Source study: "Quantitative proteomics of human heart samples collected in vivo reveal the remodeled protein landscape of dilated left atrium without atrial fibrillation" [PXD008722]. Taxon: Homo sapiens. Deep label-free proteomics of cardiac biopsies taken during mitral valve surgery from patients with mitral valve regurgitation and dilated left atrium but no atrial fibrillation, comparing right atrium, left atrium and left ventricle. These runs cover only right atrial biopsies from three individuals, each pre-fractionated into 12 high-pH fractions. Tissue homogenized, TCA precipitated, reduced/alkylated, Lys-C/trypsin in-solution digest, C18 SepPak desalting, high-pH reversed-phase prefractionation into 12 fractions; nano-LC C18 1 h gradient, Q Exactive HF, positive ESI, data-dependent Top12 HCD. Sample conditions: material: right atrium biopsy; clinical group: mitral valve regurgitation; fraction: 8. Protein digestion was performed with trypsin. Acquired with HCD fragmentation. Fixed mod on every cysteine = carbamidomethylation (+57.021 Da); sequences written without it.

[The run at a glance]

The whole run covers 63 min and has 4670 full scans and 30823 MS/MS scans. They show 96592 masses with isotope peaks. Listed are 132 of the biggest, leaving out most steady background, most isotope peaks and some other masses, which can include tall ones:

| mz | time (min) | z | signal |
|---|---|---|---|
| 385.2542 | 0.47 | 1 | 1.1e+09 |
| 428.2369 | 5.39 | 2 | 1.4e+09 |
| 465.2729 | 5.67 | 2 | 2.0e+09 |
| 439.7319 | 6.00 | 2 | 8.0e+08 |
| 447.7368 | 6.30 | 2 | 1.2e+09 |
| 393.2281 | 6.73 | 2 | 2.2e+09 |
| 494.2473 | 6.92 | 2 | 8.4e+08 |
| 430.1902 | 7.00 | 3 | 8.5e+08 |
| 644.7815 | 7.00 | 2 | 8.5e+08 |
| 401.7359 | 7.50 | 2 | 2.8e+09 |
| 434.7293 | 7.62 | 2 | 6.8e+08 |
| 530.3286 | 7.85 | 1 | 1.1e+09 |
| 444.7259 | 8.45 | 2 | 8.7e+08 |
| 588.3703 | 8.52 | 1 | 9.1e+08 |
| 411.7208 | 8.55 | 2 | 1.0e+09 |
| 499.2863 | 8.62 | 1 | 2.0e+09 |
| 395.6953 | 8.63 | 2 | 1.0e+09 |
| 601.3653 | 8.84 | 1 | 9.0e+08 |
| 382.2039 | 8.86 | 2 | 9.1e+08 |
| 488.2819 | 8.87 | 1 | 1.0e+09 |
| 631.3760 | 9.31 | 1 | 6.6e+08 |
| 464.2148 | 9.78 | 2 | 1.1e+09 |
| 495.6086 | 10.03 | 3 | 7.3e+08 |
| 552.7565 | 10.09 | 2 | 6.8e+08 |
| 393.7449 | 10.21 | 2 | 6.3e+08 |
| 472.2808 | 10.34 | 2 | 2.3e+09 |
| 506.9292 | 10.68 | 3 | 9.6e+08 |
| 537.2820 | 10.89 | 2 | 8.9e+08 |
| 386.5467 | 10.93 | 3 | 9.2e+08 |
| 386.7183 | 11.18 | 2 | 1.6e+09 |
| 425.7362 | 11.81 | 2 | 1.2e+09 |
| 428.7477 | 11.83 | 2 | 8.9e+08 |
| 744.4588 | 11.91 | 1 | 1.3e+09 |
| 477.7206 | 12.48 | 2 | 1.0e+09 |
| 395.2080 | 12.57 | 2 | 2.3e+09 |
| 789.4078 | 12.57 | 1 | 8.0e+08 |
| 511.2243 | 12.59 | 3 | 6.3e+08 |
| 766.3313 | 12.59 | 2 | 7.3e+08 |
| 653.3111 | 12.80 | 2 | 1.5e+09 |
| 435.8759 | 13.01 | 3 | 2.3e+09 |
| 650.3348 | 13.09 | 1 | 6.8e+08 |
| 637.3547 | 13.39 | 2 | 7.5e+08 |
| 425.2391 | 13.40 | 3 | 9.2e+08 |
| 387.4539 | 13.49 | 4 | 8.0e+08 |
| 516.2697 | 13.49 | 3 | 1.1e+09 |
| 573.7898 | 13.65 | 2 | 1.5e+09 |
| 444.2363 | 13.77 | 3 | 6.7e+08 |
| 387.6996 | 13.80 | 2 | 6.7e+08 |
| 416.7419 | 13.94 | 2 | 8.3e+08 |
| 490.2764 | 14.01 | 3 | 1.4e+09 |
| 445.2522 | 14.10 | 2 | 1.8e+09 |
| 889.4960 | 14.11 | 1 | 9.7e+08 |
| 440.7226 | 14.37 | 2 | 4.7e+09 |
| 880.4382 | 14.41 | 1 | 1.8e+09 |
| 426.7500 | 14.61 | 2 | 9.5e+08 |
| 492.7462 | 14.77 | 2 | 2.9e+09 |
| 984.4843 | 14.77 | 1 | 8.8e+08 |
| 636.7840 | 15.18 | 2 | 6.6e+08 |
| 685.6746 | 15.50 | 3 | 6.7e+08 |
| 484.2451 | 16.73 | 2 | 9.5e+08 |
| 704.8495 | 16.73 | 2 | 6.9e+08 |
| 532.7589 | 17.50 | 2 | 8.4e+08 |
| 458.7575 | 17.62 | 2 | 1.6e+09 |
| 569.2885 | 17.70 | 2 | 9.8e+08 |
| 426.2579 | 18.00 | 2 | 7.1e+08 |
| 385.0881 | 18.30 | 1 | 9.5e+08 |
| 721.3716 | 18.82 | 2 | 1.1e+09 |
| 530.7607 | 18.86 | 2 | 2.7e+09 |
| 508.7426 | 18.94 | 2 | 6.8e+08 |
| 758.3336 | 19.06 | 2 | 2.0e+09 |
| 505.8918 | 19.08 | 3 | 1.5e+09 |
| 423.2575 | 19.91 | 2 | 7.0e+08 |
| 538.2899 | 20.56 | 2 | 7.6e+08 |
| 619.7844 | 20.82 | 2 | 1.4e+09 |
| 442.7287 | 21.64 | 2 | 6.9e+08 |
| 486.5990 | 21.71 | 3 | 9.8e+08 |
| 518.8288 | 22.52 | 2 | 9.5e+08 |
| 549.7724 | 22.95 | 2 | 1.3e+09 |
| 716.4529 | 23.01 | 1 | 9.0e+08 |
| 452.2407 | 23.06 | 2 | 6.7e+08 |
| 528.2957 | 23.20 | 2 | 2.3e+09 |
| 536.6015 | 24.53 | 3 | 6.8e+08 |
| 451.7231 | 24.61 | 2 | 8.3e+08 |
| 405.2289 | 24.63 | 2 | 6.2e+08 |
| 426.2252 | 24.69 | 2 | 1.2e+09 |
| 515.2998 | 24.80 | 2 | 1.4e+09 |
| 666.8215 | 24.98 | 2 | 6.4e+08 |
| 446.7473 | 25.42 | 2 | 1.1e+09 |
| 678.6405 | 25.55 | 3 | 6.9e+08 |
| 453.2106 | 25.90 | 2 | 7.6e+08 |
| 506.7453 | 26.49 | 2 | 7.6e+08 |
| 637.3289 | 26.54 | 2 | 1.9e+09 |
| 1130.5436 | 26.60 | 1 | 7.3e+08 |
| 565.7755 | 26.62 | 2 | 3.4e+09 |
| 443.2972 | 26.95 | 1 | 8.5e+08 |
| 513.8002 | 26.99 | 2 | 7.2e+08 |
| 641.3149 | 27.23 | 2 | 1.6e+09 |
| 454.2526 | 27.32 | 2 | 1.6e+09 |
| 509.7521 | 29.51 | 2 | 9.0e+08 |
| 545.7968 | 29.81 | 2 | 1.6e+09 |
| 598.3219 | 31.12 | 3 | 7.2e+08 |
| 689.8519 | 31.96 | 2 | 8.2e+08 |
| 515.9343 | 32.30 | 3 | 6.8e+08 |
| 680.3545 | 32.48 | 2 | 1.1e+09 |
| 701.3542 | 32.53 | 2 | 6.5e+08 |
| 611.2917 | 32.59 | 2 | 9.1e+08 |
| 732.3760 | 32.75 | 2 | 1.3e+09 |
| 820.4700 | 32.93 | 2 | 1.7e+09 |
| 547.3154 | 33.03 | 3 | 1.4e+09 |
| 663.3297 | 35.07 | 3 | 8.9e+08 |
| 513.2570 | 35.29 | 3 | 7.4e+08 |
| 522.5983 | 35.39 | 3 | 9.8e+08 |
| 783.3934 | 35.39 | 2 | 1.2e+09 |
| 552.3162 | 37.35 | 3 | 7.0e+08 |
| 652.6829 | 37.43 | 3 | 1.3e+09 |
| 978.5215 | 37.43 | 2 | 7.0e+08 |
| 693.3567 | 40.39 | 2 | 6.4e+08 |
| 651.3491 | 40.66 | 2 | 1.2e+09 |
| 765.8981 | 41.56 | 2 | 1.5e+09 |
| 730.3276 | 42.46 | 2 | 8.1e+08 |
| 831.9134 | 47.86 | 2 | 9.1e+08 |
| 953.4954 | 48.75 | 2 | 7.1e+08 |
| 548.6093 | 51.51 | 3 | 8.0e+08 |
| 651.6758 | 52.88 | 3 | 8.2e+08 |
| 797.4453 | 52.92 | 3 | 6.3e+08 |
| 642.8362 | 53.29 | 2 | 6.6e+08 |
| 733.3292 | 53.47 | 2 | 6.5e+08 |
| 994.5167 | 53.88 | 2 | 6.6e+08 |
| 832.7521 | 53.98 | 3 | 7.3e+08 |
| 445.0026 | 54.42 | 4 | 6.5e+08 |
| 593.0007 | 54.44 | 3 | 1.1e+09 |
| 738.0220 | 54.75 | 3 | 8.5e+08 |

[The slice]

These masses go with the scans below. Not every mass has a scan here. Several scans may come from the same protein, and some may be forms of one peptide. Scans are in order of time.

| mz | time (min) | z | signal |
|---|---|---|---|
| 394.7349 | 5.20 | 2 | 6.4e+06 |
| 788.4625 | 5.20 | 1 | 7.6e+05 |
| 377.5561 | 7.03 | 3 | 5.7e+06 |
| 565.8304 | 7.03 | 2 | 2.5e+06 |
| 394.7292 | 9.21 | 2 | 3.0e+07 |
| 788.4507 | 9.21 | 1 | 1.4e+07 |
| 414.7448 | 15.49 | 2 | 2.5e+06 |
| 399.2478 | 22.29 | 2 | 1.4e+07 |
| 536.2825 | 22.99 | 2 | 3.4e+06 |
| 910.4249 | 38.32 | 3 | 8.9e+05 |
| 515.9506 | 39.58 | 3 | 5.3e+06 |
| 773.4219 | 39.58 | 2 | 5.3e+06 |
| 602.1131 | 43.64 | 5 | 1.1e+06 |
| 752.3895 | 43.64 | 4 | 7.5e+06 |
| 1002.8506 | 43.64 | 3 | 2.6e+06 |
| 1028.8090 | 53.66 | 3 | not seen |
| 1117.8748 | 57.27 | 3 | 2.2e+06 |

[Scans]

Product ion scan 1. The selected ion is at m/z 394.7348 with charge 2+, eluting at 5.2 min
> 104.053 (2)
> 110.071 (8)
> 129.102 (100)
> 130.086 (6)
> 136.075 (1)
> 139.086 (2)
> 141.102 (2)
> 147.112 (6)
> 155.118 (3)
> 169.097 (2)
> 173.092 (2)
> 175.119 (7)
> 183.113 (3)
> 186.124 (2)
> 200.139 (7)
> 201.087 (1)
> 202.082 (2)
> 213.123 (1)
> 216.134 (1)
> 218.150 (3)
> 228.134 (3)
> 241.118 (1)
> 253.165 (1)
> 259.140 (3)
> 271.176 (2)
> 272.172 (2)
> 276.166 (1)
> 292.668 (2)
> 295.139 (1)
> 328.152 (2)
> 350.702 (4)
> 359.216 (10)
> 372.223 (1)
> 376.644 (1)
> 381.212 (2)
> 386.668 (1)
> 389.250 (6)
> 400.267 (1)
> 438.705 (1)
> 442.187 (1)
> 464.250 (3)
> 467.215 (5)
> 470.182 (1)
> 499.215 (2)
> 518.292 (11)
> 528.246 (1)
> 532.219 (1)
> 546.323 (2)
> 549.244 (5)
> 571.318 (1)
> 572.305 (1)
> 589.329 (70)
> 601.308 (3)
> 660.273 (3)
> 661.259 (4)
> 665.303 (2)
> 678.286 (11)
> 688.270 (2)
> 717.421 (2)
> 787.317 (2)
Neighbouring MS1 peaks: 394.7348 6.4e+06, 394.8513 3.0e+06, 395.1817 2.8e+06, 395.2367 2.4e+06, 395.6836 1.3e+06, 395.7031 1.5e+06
What each peak is: 175.12 y1, 183.11 b2-NH3, 200.14 b2, 253.17 b3-H2O, 259.14 y2-NH3, 271.18 b3, 276.17 y2, 350.70 y6-NH3++, 359.22 y6++, 372.22 y3-NH3, 389.25 y3, 518.29 y4, 571.32 y5-H2O, 572.31 y5-NH3, 589.33 y5, 717.42 y6
Best candidate: AKAEITR (0.99)
Protein: Probable ATP-dependent RNA helicase DDX46 (DDX46, Q7L014)

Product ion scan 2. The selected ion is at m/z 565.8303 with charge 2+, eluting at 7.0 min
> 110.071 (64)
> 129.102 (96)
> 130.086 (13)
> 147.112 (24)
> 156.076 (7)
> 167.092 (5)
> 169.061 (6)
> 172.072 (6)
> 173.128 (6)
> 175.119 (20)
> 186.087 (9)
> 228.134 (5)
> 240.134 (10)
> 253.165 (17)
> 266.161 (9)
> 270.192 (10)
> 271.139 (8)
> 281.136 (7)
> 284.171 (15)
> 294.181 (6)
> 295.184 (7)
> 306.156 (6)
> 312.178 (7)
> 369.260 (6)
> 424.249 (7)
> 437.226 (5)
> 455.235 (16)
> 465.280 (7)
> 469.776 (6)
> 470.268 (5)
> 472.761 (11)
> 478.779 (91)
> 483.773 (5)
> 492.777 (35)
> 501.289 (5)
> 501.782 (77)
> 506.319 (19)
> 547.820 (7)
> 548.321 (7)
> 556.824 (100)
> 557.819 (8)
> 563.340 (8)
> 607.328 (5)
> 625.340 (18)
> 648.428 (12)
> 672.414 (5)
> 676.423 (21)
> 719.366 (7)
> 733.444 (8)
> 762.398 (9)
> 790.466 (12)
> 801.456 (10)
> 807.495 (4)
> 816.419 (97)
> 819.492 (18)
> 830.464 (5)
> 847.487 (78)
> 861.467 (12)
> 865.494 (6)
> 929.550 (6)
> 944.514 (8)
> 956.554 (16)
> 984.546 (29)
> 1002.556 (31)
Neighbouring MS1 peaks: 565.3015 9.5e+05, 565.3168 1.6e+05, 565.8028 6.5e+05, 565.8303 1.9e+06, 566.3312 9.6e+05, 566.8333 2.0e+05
What each peak is: 110.07 imm H, 129.10 y1-H2O, 130.09 y1-NH3, 147.11 y1, 172.07 int GGG, 228.13 int GIG, 253.17 b2-NH3, 266.16 y2-H2O, 270.19 b2, 284.17 y2, 369.26 b3, 424.25 b9++, 455.24 y5, 483.77 b10-H2O++, 492.78 b10++, 506.32 b4, 556.82 precursor-H2O++, 563.34 b5, 625.34 y7, 648.43 a6, 676.42 b6, 733.44 b7, 762.40 y8, 790.47 b8, 819.49 a9, 830.46 b9-NH3, 847.49 b9, 861.47 y9, 956.55 a10, 984.55 b10
Best candidate: IRVHGIGGGHK (0.99)
Protein: Large ribosomal subunit protein uL2m (MRPL2, Q5T653)

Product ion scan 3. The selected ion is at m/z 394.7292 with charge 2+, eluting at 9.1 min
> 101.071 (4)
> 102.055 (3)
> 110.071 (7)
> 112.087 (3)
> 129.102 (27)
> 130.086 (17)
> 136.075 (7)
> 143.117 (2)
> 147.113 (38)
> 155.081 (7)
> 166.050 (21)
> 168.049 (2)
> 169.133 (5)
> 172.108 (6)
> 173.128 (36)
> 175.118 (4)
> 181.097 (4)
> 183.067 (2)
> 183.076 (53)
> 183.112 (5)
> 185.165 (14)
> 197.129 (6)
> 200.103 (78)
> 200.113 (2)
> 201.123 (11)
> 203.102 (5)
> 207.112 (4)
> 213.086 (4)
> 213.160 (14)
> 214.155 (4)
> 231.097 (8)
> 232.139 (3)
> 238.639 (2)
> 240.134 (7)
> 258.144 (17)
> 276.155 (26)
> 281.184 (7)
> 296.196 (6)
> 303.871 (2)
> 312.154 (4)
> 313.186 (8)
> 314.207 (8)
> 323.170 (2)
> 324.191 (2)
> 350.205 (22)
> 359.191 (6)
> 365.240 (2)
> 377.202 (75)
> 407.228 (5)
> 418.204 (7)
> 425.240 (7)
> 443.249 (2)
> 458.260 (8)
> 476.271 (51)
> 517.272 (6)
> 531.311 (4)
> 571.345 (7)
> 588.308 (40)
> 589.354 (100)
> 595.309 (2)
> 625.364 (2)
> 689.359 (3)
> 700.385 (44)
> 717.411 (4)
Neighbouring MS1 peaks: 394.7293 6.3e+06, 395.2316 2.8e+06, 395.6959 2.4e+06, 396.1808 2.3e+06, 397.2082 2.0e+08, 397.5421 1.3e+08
What each peak is: 101.07 imm Q, 102.06 imm E, 129.10 y1-H2O, 130.09 y1-NH3, 147.11 y1, 172.11 a2, 173.13 int VT-CO, 183.08 b2-NH3, 183.11 int VT-H2O, 185.17 int IV-CO, 200.10 b2, 201.12 int VT, 203.10 int TE-CO, 213.09 int TE-H2O, 213.16 int IV, 231.10 int TE, 238.64 y4++, 258.14 y2-H2O, 276.16 y2, 296.20 int IVT-H2O, 313.19 b3, 314.21 int IVT, 350.21 y6-H2O++, 359.19 y3-H2O, 377.20 y3, 443.25 int IVTE, 458.26 y4-H2O, 476.27 y4, 571.35 y5-H2O, 589.35 y5, 700.39 y6-NH3, 717.41 y6
Best candidate: AQIVTEK (0.99)
Protein: Reticulon-4 (RTN4, Q9NQC3)

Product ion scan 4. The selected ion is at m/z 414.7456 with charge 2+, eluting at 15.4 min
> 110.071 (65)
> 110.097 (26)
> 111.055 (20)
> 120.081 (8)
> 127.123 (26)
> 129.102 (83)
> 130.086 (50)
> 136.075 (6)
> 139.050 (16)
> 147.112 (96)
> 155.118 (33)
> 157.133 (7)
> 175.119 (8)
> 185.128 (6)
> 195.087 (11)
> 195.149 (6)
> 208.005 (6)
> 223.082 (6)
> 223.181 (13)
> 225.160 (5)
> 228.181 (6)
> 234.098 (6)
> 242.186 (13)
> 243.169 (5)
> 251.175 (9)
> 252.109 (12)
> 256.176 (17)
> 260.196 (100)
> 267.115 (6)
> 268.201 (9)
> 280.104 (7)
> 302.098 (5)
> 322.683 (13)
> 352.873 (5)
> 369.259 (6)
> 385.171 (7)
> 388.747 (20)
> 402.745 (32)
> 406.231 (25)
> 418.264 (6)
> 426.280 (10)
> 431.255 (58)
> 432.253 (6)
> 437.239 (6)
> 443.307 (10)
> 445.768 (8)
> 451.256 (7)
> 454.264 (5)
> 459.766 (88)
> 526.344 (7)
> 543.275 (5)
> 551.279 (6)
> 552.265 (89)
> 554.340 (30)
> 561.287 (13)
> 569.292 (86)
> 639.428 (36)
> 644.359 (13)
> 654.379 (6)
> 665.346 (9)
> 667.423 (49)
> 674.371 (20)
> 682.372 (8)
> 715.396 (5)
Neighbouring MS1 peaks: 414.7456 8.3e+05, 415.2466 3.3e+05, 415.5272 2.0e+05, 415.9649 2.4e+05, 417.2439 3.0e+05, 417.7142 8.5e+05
What each peak is: 129.10 y1-H2O, 130.09 y1-NH3, 147.11 y1, 157.13 a2, 185.13 b2, 242.19 y2-H2O, 243.17 y2-NH3, 260.20 y2, 322.68 y6++, 385.17 int APES, 406.23 precursor-NH3++, 418.26 y4, 551.28 b6-H2O, 569.29 b6, 644.36 y6, 654.38 a7, 682.37 b7, 715.40 y7
Best candidate: IAPESAIK (0.65)
Protein: Mitochondrial adenyl nucleotide antiporter SLC25A25 (SLC25A25, Q6KCM7) (or a close relative), if the peptide is right

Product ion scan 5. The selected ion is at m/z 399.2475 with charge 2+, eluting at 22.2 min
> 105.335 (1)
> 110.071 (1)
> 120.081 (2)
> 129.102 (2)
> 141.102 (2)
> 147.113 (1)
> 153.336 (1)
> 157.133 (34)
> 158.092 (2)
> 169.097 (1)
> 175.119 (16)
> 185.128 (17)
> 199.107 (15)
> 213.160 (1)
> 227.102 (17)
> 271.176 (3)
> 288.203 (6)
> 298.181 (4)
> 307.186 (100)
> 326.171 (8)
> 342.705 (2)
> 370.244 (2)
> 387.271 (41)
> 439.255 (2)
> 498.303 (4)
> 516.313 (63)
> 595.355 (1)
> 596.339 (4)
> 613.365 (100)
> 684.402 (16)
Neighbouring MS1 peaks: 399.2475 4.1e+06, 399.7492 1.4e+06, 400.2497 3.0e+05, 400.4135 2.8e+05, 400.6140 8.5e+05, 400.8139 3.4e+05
What each peak is: 141.10 int AP-CO, 157.13 a2, 158.09 y1-NH3, 169.10 int AP, 175.12 y1, 185.13 b2, 199.11 int PE-CO, 213.16 int VL, 227.10 int PE, 271.18 y2-NH3, 288.20 y2, 298.18 y5-H2O++, 307.19 y5++, 326.17 int PEV, 342.71 y6++, 370.24 y3-NH3, 387.27 y3, 439.26 int PEVL, 498.30 y4-H2O, 516.31 y4, 595.36 y5-H2O, 596.34 y5-NH3, 613.37 y5, 684.40 y6
Best candidate: IAPEVLR (0.50) or LAPEVLR (0.25) or LAPEVIR (0.25)
These differ only by I and L, which have the same mass.
Protein: Bisphosphoglycerate mutase (BPGM, P07738) (or a close relative)

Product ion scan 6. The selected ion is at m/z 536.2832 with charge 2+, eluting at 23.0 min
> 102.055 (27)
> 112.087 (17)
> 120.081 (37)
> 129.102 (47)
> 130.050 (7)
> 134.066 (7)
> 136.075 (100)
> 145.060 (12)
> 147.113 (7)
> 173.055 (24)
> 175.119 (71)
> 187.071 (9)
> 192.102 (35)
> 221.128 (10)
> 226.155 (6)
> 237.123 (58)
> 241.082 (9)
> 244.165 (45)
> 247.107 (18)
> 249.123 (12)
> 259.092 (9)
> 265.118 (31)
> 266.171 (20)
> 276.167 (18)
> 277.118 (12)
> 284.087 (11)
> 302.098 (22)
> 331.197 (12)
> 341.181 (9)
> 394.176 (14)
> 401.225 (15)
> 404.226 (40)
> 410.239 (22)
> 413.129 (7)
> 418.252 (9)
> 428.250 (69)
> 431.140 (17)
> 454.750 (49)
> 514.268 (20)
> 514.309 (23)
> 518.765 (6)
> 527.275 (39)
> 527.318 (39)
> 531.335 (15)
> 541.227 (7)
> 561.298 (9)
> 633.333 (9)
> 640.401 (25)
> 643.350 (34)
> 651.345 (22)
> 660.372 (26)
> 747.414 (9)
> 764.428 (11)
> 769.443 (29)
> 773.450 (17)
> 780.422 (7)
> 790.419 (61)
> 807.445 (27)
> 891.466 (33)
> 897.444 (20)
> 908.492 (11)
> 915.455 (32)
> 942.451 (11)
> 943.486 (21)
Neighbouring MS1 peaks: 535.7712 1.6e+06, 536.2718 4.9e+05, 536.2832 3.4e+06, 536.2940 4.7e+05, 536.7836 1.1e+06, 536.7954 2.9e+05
What each peak is: 102.06 imm E, 112.09 imm R-NH3, 120.08 imm F, 136.08 imm Y, 175.12 y1, 221.13 int TF-CO, 237.12 a2, 247.11 b2-H2O, 249.12 int TF, 265.12 b2, 266.17 y4++, 277.12 int FE, 394.18 b3-H2O, 401.23 y3-NH3, 404.23 y6++, 418.25 y3, 454.75 y7++, 514.31 y4-NH3, 527.28 precursor-H2O++, 531.34 y4, 541.23 b4, 643.35 y5-NH3, 660.37 y5, 790.42 y6-NH3, 807.45 y6, 891.47 y7-NH3, 897.44 b7, 908.49 y7
Best candidate: YTFELSRR (0.99)
Protein: Vitamin D-binding protein (GC, P02774)
Probably mixed in: DGEEIVPSPK [z=2] - 147.11 y1, 173.06 b2, 244.17 y2, 302.10 b3, 331.20 y3, 428.25 y4, 431.14 b4, 527.32 y5, 640.40 y6, 769.44 y7

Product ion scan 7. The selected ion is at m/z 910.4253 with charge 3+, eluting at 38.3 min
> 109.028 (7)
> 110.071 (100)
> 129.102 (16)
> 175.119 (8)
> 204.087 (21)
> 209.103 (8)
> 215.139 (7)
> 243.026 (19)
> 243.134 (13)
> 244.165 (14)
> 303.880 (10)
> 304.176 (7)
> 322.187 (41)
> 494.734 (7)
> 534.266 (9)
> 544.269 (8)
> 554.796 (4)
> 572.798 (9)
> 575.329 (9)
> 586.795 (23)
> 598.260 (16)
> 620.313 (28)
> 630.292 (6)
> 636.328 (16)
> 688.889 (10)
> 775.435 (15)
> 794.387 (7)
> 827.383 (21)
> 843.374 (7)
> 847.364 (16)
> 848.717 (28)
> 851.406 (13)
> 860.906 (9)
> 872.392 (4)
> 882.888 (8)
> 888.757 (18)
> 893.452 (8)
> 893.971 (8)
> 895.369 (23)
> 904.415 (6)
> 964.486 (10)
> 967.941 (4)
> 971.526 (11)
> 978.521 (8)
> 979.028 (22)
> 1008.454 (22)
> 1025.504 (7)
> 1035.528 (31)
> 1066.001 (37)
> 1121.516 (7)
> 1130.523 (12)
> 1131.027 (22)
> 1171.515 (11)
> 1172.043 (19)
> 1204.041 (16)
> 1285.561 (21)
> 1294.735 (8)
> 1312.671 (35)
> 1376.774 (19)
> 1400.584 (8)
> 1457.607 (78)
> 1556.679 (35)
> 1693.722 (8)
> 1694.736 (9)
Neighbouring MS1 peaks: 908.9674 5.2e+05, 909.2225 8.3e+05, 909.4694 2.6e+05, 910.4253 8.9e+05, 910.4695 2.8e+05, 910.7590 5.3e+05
What each peak is: 110.07 imm H, 175.12 y1, 209.10 int AH, 304.18 b3-H2O, 322.19 b3, 534.27 b5-CH4SO, 575.33 int PVVAAH, 586.80 b11++, 598.26 b5, 620.31 y5, 636.33 b12++, 794.39 b7, 847.36 y14++, 848.72 y22+++, 860.91 b16++, 872.39 y23+++, 882.89 y15++, 888.76 precursor-CH4SO+++, 893.45 b8, 895.37 y7, 904.42 precursor-NH3+++, 964.49 b9, 967.94 y17++, 971.53 b10-CH4SO, 1008.45 y8, 1035.53 b10, 1066.00 y19++, 1121.52 y20-H2O++, 1130.52 y20++, 1131.03 y20++ 13C, 1171.52 y9, 1172.04 y21-CH4SO++, 1204.04 y21++, 1285.56 y10, 1400.58 y11, 1457.61 y12, 1556.68 y13, 1693.72 y14, 1694.74 y14 13C
Best candidate: LAHM[Oxidation]EPVVAAHVGDNYLCDYQGPR picked at isotope +1 (0.99)
Protein: Haloacid dehalogenase-like hydrolase domain-containing protein 3 (HDHD3, Q9BSH5)

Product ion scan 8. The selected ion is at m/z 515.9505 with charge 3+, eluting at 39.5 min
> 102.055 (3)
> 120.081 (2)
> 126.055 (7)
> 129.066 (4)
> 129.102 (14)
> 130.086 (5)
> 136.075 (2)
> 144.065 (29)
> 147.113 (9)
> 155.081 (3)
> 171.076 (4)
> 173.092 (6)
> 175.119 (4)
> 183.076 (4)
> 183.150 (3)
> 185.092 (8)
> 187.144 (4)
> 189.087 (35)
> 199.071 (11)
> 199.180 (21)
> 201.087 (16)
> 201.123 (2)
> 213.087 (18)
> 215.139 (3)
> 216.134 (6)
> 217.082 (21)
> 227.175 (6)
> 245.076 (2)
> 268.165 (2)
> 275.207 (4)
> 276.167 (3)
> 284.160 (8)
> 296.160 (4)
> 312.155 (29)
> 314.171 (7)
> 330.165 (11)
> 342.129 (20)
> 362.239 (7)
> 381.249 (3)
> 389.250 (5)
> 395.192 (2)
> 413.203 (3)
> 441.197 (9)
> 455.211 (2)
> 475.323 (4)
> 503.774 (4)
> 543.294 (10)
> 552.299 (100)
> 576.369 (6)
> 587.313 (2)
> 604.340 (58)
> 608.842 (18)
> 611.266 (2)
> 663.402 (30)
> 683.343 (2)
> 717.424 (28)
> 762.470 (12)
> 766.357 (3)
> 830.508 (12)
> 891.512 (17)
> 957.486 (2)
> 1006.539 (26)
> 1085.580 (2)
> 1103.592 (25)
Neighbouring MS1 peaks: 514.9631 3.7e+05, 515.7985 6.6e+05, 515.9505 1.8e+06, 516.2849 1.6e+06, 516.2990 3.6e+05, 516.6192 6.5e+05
What each peak is: 102.06 imm E, 129.10 y1-H2O, 130.09 y1-NH3, 147.11 y1, 185.09 int PD-CO, 187.14 int TL-CO, 189.09 a2, 199.07 b2-H2O, 199.18 int LL-CO, 201.12 int LS, 213.09 int PD, 215.14 int TL, 216.13 int SK, 217.08 b2, 227.18 int LL, 245.08 int DE, 275.21 y2, 312.16 b3-H2O, 330.17 b3, 342.13 int PDE, 362.24 y3, 441.20 int PDEV, 455.21 int LPDE, 475.32 y4, 503.77 y9++, 543.29 y10-H2O++, 552.30 y10++, 576.37 y5, 608.84 y11++, 663.40 y6, 762.47 y7, 766.36 b7-H2O, 891.51 y8, 1006.54 y9, 1085.58 y10-H2O, 1103.59 y10
Best candidate: DTLLPDEVSTLSKK (0.99)
Protein: Reticulon-4 (RTN4, Q9NQC3)

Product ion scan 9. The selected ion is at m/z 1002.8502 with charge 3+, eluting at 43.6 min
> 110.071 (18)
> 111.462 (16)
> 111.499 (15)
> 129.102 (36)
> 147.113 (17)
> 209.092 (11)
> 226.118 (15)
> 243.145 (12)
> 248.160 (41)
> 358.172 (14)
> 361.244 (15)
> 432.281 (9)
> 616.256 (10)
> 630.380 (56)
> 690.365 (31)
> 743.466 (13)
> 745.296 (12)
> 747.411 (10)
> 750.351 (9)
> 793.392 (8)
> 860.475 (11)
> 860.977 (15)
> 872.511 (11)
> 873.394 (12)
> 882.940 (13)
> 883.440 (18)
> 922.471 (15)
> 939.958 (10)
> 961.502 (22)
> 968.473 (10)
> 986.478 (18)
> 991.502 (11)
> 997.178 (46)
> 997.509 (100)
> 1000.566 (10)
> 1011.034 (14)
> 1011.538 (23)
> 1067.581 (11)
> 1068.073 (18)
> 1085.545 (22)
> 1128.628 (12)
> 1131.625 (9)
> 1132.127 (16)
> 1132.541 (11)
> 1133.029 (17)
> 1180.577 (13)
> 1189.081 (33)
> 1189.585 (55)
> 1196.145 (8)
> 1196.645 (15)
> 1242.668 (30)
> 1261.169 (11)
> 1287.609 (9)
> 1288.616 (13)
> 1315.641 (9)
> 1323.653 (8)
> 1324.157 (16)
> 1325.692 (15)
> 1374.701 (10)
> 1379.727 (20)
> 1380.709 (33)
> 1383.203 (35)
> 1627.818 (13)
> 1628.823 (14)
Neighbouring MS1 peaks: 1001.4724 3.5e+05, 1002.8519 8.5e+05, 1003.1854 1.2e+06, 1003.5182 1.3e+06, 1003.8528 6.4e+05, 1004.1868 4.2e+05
What each peak is: 110.07 imm H, 129.10 y1-H2O, 147.11 y1, 226.12 b2-NH3, 243.15 b2, 248.16 y2, 358.17 b3, 361.24 y3, 432.28 y4, 616.26 b5, 630.38 y6, 690.37 y12++, 743.47 y7, 745.30 b6, 860.48 y15++, 860.98 y15++ 13C, 872.51 y8, 873.39 b7, 882.94 b15++, 883.44 b15++ 13C, 939.96 b16++, 961.50 y17++, 968.47 b8-H2O, 986.48 b8, 997.18 precursor-NH3+++, 997.51 precursor-NH3+++ 13C, 1000.57 y9, 1011.03 y18++, 1011.54 y18++ 13C, 1067.58 y19++, 1085.55 b9, 1128.63 y10, 1131.63 y20++, 1132.13 y20++ 13C, 1132.54 b19++, 1180.58 b20-NH3++, 1189.08 b20++, 1189.59 b20++ 13C, 1196.15 y21++, 1196.65 y21++ 13C, 1242.67 y11, 1287.61 b11, 1288.62 b11 13C, 1323.65 b23++, 1324.16 b23++ 13C, 1379.73 y12, 1627.82 b14, 1628.82 b14 13C
Best candidate: NKDEEEKLVSN[Deamidated]NILHNQQELPTALTK (0.95)
Protein: Reticulon-4 (RTN4, Q9NQC3)

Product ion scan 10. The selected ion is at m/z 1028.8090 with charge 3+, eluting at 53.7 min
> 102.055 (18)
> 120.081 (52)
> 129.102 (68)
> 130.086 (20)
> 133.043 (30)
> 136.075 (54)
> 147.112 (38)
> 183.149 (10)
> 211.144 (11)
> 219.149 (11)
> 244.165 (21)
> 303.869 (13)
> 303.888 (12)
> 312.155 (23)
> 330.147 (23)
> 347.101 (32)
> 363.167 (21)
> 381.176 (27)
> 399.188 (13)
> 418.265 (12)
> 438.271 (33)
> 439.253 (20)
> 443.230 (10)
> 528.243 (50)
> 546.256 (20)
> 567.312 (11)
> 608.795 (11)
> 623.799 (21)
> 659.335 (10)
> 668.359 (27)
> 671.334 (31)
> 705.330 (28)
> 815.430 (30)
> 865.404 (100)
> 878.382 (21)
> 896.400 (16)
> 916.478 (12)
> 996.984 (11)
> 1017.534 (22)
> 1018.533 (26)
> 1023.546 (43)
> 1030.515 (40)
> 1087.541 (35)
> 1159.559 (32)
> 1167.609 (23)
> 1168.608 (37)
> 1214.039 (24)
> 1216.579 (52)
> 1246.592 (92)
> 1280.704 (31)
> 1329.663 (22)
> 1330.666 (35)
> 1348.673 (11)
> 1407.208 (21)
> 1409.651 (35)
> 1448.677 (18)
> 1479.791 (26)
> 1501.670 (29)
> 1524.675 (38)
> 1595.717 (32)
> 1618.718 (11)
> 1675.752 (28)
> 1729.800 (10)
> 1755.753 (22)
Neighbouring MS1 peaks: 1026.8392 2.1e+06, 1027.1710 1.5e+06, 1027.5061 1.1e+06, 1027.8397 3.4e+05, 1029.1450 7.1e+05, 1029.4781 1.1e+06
What each peak is: 102.06 a1, 120.08 imm F, 129.10 y1-H2O, 130.09 y1-NH3, 133.04 imm C(cam), 136.08 imm Y, 147.11 y1, 312.16 b3-H2O, 347.10 int CAD, 363.17 int NTF, 381.18 b4-H2O, 399.19 b4, 438.27 y3, 528.24 b5-H2O, 546.26 b5, 567.31 y4, 608.80 b11++, 623.80 y10++, 659.34 b6, 668.36 y5, 705.33 y11++, 815.43 y6, 878.38 y14++, 916.48 y7, 1030.52 y8, 1087.54 b10, 1159.56 y9, 1216.58 b11, 1246.59 y10, 1329.66 b12, 1330.67 b12 13C, 1409.65 y11, 1524.68 y12, 1595.72 y13, 1675.75 b15, 1755.75 y14
Best candidate: ELSS[Dehydrated]FIDKGQELCADYSENTFTEYKK (0.50) or ELS[Dehydrated]SFIDKGQELCADYSENTFTEYKK (0.30) or E[Dehydrated]LSSFIDKGQELCADYSENTFTEYKK (0.10)
Localization is not certain.
Protein: Vitamin D-binding protein (GC, P02774)

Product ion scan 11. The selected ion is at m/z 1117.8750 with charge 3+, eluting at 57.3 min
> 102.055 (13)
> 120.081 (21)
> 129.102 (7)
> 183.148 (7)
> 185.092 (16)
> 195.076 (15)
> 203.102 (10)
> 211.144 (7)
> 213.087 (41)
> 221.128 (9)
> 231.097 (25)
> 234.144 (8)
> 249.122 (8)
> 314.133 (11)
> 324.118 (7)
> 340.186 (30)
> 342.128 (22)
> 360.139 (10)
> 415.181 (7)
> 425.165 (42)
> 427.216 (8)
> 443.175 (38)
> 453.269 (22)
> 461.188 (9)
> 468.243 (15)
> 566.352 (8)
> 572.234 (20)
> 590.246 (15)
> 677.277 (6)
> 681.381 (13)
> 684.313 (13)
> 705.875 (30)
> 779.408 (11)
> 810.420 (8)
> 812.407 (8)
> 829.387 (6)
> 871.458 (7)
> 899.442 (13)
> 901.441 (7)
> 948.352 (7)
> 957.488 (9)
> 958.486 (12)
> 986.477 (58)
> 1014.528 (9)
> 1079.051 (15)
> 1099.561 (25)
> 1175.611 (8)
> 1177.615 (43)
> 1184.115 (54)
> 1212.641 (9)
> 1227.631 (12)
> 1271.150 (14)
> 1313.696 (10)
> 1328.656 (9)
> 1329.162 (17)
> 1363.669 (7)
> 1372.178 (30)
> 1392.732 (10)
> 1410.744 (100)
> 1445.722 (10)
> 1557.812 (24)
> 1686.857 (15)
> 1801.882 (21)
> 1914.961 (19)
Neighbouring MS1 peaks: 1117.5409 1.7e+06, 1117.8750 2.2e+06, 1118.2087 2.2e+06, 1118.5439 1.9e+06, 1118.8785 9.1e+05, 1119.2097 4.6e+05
What each peak is: 102.06 a1, 120.08 imm F, 129.10 y1-H2O, 183.15 int PI-CO, 185.09 int SP, 203.10 a2, 211.14 int PI, 213.09 b2-H2O, 221.13 int TF-CO, 231.10 b2, 234.14 y2, 249.12 int TF, 340.19 int PIE, 342.13 b3-H2O, 360.14 b3, 427.22 int SPIE, 443.18 b4-H2O, 453.27 int PIEI, 461.19 b4, 468.24 y4, 566.35 int PIEII, 590.25 b5-H2O, 677.28 b6-H2O, 681.38 int PIEIID, 684.31 y6, 705.88 y13++, 779.41 y14++, 812.41 y7, 899.44 y8, 901.44 y16++, 986.48 y9, 1014.53 y18++, 1079.05 y19++, 1099.56 y10, 1175.61 y21-NH3++, 1184.12 y21++, 1212.64 y11, 1227.63 y22++, 1271.15 y23++, 1313.70 y12, 1328.66 y24++, 1329.16 y24++ 13C, 1363.67 y25-NH3++, 1372.18 y25++, 1392.73 y13-H2O, 1410.74 y13, 1445.72 y26++, 1557.81 y14, 1686.86 y15, 1801.88 y16, 1914.96 y17
Best candidate: ETETFSDSSPIEIIDEFPTLISSKTDSFSK picked at isotope +1 (0.99)
Protein: Reticulon-4 (RTN4, Q9NQC3)

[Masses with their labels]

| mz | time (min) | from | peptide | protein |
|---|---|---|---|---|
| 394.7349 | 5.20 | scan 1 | AKAEITR | DDX46 |
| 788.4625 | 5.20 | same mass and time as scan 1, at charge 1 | AKAEITR | DDX46 |
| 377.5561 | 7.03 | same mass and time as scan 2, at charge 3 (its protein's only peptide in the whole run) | IRVHGIGGGHK | MRPL2 (rests on one peptide) |
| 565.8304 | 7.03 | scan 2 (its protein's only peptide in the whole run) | IRVHGIGGGHK | MRPL2 (rests on one peptide) |
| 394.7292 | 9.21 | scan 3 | AQIVTEK | RTN4 |
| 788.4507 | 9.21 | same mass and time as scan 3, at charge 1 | AQIVTEK | RTN4 |
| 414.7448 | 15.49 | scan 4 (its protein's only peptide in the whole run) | IAPESAIK (uncertain) | SLC25A25 (or a close relative), if the peptide is right (rests on one peptide) |
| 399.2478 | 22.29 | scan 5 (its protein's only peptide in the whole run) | IAPEVLR (I or L uncertain) | BPGM (or a close relative) (rests on one peptide) |
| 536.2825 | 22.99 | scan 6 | YTFELSRR | GC |
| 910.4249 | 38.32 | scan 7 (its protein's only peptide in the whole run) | LAHM[Oxidation]EPVVAAHVGDNYLCDYQGPR picked at isotope +1 | HDHD3 (rests on one peptide) |
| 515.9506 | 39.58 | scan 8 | DTLLPDEVSTLSKK | RTN4 |
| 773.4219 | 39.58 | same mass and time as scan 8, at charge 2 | DTLLPDEVSTLSKK | RTN4 |
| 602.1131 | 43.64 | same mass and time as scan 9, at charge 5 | NKDEEEKLVSN[Deamidated]NILHNQQELPTALTK | RTN4 |
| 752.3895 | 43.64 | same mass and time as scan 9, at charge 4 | NKDEEEKLVSN[Deamidated]NILHNQQELPTALTK | RTN4 |
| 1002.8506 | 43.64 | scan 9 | NKDEEEKLVSN[Deamidated]NILHNQQELPTALTK | RTN4 |
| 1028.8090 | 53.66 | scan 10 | ELSS[Dehydrated]FIDKGQELCADYSENTFTEYKK (site uncertain) | GC |
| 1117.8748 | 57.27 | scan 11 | ETETFSDSSPIEIIDEFPTLISSKTDSFSK picked at isotope +1 | RTN4 |

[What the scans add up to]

- Scans 3, 8, 9 and 11: 4 peptides of Reticulon-4 (RTN4, Q9NQC3). These scans cover residues 327-352, 502-508, 812-825 and 855-884 of its 1192 residues.
- Scans 6 and 10: 2 peptides of Vitamin D-binding protein (GC, P02774). These scans cover residues 346-353 and 395-420 of its 474 residues.